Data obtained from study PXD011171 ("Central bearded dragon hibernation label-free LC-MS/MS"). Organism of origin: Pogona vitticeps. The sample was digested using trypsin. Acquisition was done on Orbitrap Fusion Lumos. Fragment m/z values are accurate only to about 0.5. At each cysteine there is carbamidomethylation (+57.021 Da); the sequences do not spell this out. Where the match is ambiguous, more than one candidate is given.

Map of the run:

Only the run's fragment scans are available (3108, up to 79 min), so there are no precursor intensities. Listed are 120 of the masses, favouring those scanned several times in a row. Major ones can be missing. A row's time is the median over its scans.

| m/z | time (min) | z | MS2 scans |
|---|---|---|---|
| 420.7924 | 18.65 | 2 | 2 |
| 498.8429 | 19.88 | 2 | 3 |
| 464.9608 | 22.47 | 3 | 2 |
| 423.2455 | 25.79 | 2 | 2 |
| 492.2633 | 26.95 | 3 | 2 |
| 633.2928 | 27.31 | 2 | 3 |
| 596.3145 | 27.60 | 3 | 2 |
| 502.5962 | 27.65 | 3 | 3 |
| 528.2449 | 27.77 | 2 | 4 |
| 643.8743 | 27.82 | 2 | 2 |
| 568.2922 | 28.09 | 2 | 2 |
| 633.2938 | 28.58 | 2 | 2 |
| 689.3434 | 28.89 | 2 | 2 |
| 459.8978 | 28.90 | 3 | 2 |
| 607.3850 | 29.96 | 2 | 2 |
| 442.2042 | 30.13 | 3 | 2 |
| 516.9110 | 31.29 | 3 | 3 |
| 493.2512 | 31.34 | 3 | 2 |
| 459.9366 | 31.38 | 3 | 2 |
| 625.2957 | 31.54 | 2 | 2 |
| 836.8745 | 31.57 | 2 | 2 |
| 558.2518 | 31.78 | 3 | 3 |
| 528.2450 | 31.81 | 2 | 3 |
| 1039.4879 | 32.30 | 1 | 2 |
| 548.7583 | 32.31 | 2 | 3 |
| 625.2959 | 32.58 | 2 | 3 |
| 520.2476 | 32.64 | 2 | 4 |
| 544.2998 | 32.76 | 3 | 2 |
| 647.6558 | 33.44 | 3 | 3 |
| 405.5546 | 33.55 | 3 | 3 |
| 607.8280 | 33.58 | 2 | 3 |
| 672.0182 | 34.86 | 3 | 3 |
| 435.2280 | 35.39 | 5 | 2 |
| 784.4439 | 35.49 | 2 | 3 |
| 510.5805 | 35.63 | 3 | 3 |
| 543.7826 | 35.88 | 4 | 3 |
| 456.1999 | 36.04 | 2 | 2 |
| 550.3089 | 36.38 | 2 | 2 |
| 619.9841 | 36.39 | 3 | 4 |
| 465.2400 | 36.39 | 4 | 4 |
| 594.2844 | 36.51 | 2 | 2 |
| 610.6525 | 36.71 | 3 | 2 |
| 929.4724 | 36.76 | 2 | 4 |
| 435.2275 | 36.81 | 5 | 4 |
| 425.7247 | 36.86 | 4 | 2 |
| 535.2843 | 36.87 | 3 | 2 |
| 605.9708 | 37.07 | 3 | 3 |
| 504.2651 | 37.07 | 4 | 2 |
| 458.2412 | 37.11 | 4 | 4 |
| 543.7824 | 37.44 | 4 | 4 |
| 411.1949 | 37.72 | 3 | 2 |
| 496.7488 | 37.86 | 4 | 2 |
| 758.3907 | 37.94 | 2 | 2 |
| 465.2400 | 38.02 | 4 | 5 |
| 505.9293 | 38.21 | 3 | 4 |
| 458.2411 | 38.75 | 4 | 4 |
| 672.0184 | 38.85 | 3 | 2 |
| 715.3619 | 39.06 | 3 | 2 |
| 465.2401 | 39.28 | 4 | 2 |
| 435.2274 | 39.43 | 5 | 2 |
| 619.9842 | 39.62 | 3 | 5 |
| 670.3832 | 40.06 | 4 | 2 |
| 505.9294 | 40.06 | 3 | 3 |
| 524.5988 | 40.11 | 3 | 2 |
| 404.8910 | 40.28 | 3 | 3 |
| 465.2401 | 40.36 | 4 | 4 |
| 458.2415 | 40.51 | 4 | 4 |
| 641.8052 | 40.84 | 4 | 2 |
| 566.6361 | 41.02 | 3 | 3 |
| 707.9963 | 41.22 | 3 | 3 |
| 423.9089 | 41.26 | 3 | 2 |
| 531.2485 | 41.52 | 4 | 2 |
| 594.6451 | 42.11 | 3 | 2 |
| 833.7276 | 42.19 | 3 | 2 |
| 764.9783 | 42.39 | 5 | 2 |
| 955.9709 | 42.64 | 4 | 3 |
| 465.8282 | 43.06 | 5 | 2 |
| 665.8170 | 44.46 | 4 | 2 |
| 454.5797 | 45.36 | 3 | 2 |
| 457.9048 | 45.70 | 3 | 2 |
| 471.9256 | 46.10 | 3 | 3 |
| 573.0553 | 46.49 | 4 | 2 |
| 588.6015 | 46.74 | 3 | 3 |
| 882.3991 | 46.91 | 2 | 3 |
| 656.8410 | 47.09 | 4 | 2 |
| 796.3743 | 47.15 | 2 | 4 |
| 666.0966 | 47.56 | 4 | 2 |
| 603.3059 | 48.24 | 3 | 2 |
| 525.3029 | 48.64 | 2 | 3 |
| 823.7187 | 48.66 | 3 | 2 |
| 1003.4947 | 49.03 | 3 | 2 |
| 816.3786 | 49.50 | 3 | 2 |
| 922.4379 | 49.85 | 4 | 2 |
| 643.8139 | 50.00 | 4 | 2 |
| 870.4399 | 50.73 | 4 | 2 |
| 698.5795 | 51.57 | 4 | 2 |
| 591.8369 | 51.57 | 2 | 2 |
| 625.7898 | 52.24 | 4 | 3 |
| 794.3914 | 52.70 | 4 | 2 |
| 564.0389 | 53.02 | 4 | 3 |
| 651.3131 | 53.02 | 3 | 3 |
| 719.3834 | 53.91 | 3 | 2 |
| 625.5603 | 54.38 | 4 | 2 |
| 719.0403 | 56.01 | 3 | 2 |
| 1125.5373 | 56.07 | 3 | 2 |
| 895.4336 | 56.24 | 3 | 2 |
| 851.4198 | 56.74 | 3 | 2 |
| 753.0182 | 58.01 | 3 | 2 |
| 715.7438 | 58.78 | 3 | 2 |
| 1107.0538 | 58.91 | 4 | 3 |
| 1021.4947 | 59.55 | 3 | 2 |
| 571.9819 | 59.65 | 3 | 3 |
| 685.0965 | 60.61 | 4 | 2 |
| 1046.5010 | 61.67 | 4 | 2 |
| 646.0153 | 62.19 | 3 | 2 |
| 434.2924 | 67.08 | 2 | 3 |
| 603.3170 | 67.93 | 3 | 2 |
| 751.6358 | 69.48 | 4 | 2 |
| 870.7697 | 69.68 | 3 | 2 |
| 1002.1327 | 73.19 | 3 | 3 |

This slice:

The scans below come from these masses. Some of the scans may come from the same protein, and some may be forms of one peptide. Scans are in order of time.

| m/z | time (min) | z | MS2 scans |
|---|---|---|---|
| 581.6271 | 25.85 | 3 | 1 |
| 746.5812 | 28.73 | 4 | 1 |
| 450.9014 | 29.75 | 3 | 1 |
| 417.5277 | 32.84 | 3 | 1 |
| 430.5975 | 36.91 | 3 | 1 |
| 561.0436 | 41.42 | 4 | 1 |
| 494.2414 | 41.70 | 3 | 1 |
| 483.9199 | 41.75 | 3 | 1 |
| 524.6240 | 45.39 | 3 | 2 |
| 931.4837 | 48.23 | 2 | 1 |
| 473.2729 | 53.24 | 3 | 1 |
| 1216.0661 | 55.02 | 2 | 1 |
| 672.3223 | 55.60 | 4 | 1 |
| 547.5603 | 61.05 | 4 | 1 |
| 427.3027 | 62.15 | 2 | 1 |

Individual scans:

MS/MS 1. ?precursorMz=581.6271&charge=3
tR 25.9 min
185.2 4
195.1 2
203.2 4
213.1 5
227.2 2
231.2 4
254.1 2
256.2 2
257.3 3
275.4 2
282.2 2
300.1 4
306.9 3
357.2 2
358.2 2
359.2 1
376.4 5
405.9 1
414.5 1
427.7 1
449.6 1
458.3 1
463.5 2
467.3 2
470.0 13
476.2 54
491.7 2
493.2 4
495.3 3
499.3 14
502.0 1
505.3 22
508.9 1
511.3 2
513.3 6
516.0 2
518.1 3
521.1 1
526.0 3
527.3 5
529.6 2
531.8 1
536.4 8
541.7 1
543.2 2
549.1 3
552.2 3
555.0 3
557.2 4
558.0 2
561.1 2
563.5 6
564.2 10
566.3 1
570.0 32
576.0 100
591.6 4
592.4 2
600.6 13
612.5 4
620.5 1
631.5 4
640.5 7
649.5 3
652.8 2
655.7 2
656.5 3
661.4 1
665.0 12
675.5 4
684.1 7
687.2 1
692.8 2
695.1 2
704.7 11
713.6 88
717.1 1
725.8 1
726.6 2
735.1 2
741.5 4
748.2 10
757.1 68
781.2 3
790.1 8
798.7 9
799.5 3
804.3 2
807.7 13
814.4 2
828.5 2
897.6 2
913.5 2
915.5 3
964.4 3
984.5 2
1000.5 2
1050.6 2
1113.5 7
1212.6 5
Best candidate: ETSPEQRSSEVHTKK - 99%
What each peak is:
a2	203.2
b2-H2O	213.1
b2	231.2
y3	376.4
y12-H2O 3+	470.0
y12 3+	476.2
y4-H2O	495.3
y13-H2O 3+ or y13-NH3 3+	499.3
y13 3+	505.3
y4	513.3
y9 2+	536.4
p-H2O 3+	576.0
y10 2+	600.6
y5	612.5
y11 2+	665.0
y12-H2O 2+ or y12-NH3 2+	704.7
y12 2+	713.6
y6	741.5
y13-H2O 2+	748.2
y13 2+	757.1
b14 2+ or y14-H2O 2+	798.7
y14 2+	807.7
b10-H2O	1113.5
b11-H2O	1212.6

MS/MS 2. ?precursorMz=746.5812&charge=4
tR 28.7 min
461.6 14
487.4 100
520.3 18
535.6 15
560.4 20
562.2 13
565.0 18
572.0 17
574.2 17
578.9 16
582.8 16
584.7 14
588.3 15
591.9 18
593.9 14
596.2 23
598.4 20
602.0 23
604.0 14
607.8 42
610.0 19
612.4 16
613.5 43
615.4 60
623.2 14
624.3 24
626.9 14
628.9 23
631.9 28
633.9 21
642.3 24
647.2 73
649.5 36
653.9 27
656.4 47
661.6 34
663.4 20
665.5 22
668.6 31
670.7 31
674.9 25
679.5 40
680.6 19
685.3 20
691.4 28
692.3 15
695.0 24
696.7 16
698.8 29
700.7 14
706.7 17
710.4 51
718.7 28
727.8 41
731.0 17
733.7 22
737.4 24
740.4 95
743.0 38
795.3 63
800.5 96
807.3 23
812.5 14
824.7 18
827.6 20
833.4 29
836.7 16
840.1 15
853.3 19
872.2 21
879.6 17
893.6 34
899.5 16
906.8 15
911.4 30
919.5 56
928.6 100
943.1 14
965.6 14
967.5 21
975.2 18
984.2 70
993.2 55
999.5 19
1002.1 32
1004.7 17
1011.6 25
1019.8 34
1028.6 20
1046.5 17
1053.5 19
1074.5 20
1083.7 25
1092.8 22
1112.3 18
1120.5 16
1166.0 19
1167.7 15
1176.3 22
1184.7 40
Best candidate: QPREEGNEEDKENQGDEAQGQQPSQR - 90%
What each peak is:
y4	487.4
y5-NH3	598.4
y5	615.4
y7	800.5
y15 2+	836.7
y8	928.6
b17 2+	993.2
y9	999.5
b18 2+	1028.6
b19 2+	1092.8
b10	1184.7

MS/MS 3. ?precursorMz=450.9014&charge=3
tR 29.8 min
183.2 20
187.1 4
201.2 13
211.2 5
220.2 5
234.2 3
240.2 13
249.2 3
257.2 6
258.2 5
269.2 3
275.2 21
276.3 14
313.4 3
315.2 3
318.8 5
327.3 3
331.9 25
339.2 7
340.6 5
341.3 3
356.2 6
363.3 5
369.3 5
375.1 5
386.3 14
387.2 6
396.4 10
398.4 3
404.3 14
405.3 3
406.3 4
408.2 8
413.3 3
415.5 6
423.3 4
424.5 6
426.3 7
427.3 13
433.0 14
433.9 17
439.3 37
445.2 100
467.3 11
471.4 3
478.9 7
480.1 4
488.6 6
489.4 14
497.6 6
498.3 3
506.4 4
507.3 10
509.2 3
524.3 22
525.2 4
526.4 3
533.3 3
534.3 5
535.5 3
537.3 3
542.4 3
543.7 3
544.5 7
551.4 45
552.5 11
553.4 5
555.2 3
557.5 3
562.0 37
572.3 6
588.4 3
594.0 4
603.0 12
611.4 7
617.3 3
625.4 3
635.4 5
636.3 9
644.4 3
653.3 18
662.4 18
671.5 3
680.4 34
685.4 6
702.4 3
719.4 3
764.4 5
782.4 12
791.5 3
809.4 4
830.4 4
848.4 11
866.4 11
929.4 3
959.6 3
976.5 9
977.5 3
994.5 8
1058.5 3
Best candidate: EVKQGEEFEKK - 99%
What each peak is:
a2	201.2
b2-H2O	211.2
y2-H2O	257.2
y2	275.2
y5-H2O 2+	331.9
b3-H2O	339.2
y3-H2O	386.3
y6-H2O 2+ or b10-H2O 3+	396.4
y3	404.3
y7 2+	433.9
p-H2O 3+	445.2
b4-H2O	467.3
b5-H2O	524.3
b5-H2O isotope	525.2
y4-H2O	533.3
y4-NH3	534.3
b5	542.4
y4	551.4
y4 isotope	552.5
y9 2+	562.0
b10 2+	603.0
y10 2+	611.4
b6-H2O	653.3
y5-H2O	662.4
y5	680.4
b7-H2O	782.4
y6	809.4
y7-H2O	848.4
y7	866.4
y8-H2O	976.5
y8	994.5

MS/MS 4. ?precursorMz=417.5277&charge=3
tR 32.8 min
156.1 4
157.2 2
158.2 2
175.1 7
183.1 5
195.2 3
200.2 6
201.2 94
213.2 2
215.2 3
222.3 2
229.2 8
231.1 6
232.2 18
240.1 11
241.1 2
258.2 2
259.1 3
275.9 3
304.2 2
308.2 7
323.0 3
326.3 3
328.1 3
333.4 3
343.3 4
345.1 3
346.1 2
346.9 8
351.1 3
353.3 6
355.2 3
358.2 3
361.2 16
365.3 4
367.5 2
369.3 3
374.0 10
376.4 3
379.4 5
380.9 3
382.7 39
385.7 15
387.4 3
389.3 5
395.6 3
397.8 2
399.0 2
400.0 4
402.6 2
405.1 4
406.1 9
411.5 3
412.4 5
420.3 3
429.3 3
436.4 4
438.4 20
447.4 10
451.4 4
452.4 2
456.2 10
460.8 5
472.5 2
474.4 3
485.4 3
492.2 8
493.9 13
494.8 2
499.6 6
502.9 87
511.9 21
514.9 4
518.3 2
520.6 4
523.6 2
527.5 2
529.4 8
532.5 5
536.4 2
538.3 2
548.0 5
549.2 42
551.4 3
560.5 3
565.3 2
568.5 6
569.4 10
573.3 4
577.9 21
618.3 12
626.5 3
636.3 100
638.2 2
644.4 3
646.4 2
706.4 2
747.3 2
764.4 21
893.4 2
Best candidate: NIEM[Oxidation]TQEDVR - 95%
What each peak is:
y1	175.1
y6 2+	374.0
y3	389.3
y4	518.3
y5	646.4
y6	747.3

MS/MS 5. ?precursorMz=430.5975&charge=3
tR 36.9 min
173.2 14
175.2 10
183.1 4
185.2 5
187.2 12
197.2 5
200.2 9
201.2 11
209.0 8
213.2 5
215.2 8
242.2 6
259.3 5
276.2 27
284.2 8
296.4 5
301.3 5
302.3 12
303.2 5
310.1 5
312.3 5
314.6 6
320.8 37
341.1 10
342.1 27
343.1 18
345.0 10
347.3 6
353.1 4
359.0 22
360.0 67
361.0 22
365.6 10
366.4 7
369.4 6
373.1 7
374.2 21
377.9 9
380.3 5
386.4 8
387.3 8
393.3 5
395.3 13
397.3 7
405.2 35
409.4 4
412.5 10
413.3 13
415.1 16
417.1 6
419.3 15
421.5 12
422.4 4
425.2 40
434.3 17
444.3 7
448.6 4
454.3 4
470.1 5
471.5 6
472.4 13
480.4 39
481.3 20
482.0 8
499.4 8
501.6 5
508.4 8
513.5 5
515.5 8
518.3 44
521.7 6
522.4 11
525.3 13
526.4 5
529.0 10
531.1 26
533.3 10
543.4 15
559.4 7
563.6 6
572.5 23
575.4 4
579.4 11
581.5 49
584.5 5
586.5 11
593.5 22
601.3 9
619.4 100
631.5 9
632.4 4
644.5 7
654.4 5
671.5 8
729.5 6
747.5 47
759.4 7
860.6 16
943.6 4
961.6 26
Best candidate: KTVTIKTIETR - 99%
What each peak is:
y1	175.2
y2	276.2
y6 2+	374.2
b7-H2O 2+	377.9
y3	405.2
b8-H2O 2+	434.3
y4	518.3
b5-H2O	525.3
b5-H2O isotope	526.4
y9 2+	531.1
b5	543.4
y10 2+	581.5
y5	619.4
b6	671.5
y6	747.5
y7	860.6
y8-H2O	943.6
y8	961.6

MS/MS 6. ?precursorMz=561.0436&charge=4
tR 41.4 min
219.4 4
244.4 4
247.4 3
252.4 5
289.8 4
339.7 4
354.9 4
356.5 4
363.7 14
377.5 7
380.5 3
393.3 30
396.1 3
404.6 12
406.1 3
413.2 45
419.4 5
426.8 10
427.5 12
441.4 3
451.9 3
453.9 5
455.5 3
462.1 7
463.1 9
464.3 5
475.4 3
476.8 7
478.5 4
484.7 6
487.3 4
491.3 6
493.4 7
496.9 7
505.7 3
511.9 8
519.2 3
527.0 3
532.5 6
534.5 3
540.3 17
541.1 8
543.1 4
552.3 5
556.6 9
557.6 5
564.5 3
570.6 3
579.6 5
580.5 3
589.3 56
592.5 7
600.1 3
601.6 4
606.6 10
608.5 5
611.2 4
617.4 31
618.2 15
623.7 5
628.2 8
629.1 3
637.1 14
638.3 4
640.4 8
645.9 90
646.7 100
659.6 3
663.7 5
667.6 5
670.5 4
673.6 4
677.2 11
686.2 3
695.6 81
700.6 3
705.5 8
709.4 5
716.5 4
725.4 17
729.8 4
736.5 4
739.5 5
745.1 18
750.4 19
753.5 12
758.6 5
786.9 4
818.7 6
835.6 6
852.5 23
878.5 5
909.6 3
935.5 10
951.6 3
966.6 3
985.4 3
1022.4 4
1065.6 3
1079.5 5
Best candidate: NHKIIFVVGGPGSGKGTQCER - 99%
What each peak is:
y11 3+	393.3
b7 2+	426.8
b4	493.4
y9 2+	511.9
y10 2+	540.3
p-H2O 4+	556.6
y11 2+	589.3
y12 2+	617.4
y13 2+	645.9
b19 3+	646.7
y14 2+	695.6
a6	725.4
y15 2+	745.1
y6	750.4
b6	753.5
b7	852.5
y7	878.5
y8	935.5
b8	951.6
y9	1022.4
b10	1065.6
y10	1079.5

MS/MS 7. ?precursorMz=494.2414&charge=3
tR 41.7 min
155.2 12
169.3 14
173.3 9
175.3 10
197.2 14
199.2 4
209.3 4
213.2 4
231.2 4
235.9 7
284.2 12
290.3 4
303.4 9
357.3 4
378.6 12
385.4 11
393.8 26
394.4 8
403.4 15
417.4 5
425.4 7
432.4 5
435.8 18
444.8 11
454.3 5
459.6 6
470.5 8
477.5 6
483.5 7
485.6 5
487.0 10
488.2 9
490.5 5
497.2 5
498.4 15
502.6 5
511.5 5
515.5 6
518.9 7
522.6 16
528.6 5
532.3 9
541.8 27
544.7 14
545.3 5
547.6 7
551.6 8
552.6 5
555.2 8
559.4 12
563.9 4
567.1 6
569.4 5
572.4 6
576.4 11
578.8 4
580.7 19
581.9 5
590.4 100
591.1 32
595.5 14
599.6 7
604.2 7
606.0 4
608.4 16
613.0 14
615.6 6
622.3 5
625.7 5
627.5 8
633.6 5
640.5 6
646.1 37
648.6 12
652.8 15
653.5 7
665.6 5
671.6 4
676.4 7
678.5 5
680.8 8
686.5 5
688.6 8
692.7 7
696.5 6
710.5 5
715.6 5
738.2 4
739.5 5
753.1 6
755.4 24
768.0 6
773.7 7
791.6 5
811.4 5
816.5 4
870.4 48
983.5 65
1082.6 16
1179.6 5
Best candidate: ATEPVIDCYEKR - 99%
What each peak is:
b2-H2O	155.2
y1	175.3
b3-H2O	284.2
y2	303.4
y3	432.4
y6 2+	435.8
p-H2O 3+	488.2
b5	498.4
y8 2+	541.8
y9 2+	590.4
y10-H2O 2+	646.1
y5	755.4
y6	870.4
y7	983.5
y8	1082.6
y9	1179.6

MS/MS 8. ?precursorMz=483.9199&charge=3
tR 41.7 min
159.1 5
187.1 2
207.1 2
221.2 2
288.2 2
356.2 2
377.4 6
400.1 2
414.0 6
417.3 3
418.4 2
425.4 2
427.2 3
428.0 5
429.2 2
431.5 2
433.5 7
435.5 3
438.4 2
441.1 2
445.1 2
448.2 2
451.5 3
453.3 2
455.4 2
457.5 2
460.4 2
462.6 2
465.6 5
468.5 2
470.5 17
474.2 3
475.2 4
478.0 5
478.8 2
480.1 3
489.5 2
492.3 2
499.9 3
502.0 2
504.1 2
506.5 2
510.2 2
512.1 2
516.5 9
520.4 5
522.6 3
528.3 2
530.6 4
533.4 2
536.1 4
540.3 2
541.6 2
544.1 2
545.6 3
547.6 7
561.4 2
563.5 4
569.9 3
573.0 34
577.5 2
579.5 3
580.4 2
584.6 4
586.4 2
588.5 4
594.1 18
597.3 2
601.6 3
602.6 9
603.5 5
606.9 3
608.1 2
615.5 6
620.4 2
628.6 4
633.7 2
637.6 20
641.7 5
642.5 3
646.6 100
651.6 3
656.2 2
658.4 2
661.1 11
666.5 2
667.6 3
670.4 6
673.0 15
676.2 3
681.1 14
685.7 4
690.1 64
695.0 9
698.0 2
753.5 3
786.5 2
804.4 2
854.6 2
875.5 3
Best candidate: ASFLRAQERVADS - 99%
What each peak is:
b2	159.1
y9 2+	516.5
y10 2+	573.0
y11-H2O 2+	637.6
b6 or y11 2+	646.6
b12 2+	673.0
y12-H2O 2+	681.1
y12 2+	690.1

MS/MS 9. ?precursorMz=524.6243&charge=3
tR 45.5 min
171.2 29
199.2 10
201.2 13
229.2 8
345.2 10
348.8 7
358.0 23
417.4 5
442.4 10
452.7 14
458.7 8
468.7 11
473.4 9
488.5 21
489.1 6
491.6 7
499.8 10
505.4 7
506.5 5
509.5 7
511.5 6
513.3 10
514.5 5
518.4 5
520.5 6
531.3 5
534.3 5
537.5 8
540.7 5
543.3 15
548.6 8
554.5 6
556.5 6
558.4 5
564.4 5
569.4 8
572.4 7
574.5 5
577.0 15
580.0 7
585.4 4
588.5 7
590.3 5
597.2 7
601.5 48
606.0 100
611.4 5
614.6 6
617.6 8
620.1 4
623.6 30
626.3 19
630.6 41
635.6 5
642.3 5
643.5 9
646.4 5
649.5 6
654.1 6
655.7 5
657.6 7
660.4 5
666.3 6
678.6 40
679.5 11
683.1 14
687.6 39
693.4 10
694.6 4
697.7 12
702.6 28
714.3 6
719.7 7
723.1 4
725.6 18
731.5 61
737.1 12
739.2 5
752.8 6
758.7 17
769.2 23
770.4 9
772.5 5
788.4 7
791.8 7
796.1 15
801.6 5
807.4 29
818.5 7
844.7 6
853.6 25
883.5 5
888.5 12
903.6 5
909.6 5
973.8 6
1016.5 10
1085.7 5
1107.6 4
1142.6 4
Best candidate: no reliable match

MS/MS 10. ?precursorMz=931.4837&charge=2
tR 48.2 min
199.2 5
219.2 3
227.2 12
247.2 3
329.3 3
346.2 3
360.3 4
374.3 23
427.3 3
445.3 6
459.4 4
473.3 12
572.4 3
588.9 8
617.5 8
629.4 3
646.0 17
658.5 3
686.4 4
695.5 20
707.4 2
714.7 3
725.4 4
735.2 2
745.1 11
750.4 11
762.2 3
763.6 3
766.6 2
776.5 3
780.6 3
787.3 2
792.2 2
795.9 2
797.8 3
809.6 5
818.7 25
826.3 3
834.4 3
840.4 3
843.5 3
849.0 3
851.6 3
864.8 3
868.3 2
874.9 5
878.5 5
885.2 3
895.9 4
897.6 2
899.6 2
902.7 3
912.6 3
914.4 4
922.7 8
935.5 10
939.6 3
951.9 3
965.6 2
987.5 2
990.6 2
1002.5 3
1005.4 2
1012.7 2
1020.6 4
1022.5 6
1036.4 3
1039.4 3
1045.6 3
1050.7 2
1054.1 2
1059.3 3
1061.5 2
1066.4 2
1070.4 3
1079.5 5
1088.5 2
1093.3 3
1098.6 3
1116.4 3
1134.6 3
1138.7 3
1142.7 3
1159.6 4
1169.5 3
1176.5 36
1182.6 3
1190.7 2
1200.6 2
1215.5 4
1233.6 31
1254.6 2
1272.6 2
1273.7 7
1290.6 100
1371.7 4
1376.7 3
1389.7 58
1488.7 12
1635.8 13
Relative to scan 6, the neutral mass is about 379.19 Da lighter. The peaks in common include scan 6's y8, y9, y10, y11 2+, y12 2+, y13 2+, y14 2+ and y15 2+. Moved by the same mass: that scan's b6 to 374.3 (b3 here), b7 to 473.3 (b4 here), b8 to 572.4 (b5 here), b10 to 686.4 (b7 here).
Best candidate: IIFVVGGPGSGKGTQCER - 99%
What each peak is:
a2	199.2
b2	227.2
a3	346.2
b3	374.3
a4	445.3
b4	473.3
b5	572.4
y11 2+	588.9
y12 2+	617.5
b6	629.4
y13 2+	646.0
a7	658.5
b7	686.4
y14 2+	695.5
y15 2+	745.1
y6	750.4
y16 2+	818.7
y7	878.5
a10	899.6
p-H2O 2+	922.7
y8	935.5
y9-NH3	1005.4
y9	1022.5
y10-H2O	1061.5
y10	1079.5
y11-NH3	1159.6
y11	1176.5
y12-H2O	1215.5
y12	1233.6
y13-H2O	1272.6
y13-NH3	1273.7
y13	1290.6
y14-H2O	1371.7
y14	1389.7
y15	1488.7
y16	1635.8

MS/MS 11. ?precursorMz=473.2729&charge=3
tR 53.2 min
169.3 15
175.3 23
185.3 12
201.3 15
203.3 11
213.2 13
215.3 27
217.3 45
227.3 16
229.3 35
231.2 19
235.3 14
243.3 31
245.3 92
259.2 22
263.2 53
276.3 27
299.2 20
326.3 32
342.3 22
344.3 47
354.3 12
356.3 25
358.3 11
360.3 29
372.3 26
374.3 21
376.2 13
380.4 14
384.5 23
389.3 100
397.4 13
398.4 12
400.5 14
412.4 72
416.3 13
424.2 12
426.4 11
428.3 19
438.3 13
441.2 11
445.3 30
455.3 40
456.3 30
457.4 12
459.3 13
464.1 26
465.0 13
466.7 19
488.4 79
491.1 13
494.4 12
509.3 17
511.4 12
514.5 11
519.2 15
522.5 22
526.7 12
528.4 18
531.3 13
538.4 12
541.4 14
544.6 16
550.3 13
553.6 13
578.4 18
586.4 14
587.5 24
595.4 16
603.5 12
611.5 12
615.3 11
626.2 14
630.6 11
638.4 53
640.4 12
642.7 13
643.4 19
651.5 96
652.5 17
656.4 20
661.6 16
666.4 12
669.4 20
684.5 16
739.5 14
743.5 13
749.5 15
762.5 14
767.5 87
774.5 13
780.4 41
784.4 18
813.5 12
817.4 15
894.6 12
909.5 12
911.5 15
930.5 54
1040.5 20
Best candidate: KGIIPEEYVLTR - 99%
What each peak is:
y1	175.3
y2-NH3	259.2
y2	276.3
b3	299.2
y5 2+	326.3
b7 2+	384.5
y3	389.3
b4	412.4
y7 2+	455.3
y4	488.4
b5	509.3
b6	638.4
y5	651.5
y5 isotope	652.5
b7-H2O	749.5
b7	767.5
y6	780.4
y7	909.5
b8	930.5

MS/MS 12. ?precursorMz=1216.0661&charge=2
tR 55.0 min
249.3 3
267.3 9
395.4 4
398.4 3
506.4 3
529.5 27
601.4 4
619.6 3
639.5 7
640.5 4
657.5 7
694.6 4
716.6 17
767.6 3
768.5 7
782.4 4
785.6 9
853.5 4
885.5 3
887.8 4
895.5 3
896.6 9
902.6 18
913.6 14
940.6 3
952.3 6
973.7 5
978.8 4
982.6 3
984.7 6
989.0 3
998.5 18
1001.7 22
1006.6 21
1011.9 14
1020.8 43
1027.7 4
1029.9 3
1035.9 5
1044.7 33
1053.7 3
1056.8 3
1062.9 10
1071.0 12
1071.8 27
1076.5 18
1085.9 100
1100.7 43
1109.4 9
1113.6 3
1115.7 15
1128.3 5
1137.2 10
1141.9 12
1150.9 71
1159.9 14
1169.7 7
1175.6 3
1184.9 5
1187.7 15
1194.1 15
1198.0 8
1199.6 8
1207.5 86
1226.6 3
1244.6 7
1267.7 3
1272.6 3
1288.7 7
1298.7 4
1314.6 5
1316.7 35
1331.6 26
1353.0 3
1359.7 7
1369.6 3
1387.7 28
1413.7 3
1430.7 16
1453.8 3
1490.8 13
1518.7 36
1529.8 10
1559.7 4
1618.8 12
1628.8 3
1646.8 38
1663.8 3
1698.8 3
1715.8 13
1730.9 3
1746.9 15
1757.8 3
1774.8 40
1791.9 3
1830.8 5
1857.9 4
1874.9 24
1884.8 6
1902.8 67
Best candidate: TIETRDGEVVSEAMQQQHEML - 98%
What each peak is:
y4	529.5
b5	601.4
y5-H2O	639.5
b6	716.6
y6-H2O	767.6
y6-NH3	768.5
y6	785.6
b8-NH3	885.5
y7-H2O	895.5
y7-NH3	896.6
b8	902.6
y7	913.6
a9	973.7
b9-NH3	984.7
b9	1001.7
b18 2+	1020.8
y8-NH3	1027.7
y8 or y18 2+	1044.7
b10	1100.7
y19 2+	1109.4
y9	1115.7
b20 2+	1150.9
b11-H2O	1169.7
b11	1187.7
p-H2O 2+	1207.5
y10-H2O	1226.6
y10	1244.6
a12	1288.7
b12-H2O	1298.7
y11-NH3	1314.6
b12	1316.7
y11	1331.6
a13	1359.7
b13-H2O	1369.6
b13	1387.7
y12-NH3	1413.7
y12	1430.7
a14	1490.8
b14	1518.7
y13	1529.8
a15	1618.8
b15-H2O	1628.8
b15	1646.8
y15-NH3	1698.8
y15	1715.8
a16	1746.9
b16-NH3	1757.8
b16	1774.8
y16	1830.8
a17	1874.9
b17-H2O	1884.8
b17	1902.8

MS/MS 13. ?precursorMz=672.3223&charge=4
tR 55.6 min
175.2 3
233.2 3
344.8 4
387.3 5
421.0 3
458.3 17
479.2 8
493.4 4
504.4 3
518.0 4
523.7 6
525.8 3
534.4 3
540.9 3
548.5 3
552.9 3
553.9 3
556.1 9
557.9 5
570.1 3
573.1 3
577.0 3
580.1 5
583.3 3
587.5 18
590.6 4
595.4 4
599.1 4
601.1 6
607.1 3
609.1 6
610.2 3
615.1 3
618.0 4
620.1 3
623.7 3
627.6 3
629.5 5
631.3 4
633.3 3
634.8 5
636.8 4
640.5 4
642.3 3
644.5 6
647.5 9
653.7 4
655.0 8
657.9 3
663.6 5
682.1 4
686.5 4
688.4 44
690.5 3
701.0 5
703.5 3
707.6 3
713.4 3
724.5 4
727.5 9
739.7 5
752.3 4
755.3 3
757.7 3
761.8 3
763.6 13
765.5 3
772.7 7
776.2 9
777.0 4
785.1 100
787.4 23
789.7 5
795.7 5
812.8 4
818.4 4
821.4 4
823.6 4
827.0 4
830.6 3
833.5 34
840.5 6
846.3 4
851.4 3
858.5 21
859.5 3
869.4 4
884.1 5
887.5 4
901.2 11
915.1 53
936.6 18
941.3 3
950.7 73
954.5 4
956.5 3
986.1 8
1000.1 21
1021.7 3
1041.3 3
Best candidate: GYFEDRRPSANCDPYAVTEALVR - 99%
What each peak is:
y1	175.2
y3	387.3
y4	458.3
b14 3+	556.1
y5	587.5
b11 2+	647.5
y6	688.4
b12 2+	727.5
b13-H2O 2+ or b13-NH3 2+	776.2
b13 2+	785.1
y7	787.4
y15 2+ or b14 2+	833.5
y8-H2O	840.5
y8	858.5
y8 isotope	859.5
b15 2+	915.1
b16 2+	950.7
b17 2+	1000.1

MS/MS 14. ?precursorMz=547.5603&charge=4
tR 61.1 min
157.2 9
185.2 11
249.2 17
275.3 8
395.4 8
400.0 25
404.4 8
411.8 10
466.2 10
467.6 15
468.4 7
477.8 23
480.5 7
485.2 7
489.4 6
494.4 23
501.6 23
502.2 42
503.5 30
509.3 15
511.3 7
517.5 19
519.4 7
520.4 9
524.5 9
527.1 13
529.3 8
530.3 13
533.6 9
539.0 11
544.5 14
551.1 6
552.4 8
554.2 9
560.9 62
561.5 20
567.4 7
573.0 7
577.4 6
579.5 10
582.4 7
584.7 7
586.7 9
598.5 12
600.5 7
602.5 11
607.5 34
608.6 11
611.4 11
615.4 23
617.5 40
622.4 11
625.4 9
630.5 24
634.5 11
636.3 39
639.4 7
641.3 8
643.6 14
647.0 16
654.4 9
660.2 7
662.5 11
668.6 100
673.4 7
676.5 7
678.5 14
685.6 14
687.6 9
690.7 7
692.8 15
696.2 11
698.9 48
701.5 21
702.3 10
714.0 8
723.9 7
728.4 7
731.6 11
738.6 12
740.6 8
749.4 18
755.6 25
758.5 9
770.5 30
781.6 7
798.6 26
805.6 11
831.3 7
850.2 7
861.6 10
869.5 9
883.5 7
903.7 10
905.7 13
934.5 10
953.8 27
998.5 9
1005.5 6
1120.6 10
Best candidate: IAPPSLVLYIDAGKDTMVKR - 99%
What each peak is:
a2 or y1-H2O	157.2
b2	185.2
b5	466.2
y9 2+	503.5
y10 2+	560.9
b6	579.5
y11 2+	617.5
y5	634.5
y17 3+	636.3
b13-H2O 2+	647.0
y18 3+	668.6
b7	678.5
y12 2+	698.9
y6	749.4
y13 2+	755.6
y15 2+	861.6
y8	934.5
y17 2+	953.8
y9	1005.5
y10	1120.6

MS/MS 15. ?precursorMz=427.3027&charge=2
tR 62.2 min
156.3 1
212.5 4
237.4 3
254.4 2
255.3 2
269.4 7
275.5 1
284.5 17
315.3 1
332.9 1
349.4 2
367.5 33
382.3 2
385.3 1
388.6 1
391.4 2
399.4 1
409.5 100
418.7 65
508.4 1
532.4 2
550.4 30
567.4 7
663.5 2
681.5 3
Best candidate: RPLVLKK - 50%
What each peak is:
b2-NH3	237.4
b3	367.5
p-H2O 2+	418.7

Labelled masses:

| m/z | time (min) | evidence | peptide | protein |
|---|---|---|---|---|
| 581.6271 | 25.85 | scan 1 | ETSPEQRSSEVHTKK | DES |
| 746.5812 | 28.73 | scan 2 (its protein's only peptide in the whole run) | QPREEGNEEDKENQGDEAQGQQPSQR | YBX1 (rests on one peptide) |
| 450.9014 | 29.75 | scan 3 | EVKQGEEFEKK | AK1 |
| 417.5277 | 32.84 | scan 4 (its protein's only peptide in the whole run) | NIEM[Oxidation]TQEDVR | SNRNP200 (rests on one peptide) |
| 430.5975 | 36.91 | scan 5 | KTVTIKTIETR | DES |
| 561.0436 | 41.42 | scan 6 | NHKIIFVVGGPGSGKGTQCER | AK1 |
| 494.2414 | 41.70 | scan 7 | ATEPVIDCYEKR | AK1 |
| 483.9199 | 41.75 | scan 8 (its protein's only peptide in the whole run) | ASFLRAQERVADS | RPL5 (rests on one peptide) |
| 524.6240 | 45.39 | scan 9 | not assigned | - |
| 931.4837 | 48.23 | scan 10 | IIFVVGGPGSGKGTQCER | AK1 |
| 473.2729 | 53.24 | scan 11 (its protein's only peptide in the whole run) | KGIIPEEYVLTR | KCNJ11 (rests on one peptide) |
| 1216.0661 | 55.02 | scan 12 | TIETRDGEVVSEAMQQQHEML | DES |
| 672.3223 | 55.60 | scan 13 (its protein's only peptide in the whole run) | GYFEDRRPSANCDPYAVTEALVR | GLUL (rests on one peptide) |
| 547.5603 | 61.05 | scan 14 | IAPPSLVLYIDAGKDTMVKR | AK1 |
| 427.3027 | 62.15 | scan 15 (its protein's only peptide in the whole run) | RPLVLKK (only a guess) | Zinc finger protein 420-like (A0ABM5FR81), if the peptide is right (rests on one peptide) |

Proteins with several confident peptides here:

- Scans 1, 5 and 12: 3 peptides of Desmin (DES, A0A6J0THG0). These scans cover residues 422-462 of its 462 residues.
- Scans 3, 6, 7, 10 and 14: 5 peptides of Adenylate kinase isoenzyme 1 (AK1, A0A6J0TPN0). These scans cover residues 8-28, 99-129 and 157-168 of its 195 residues.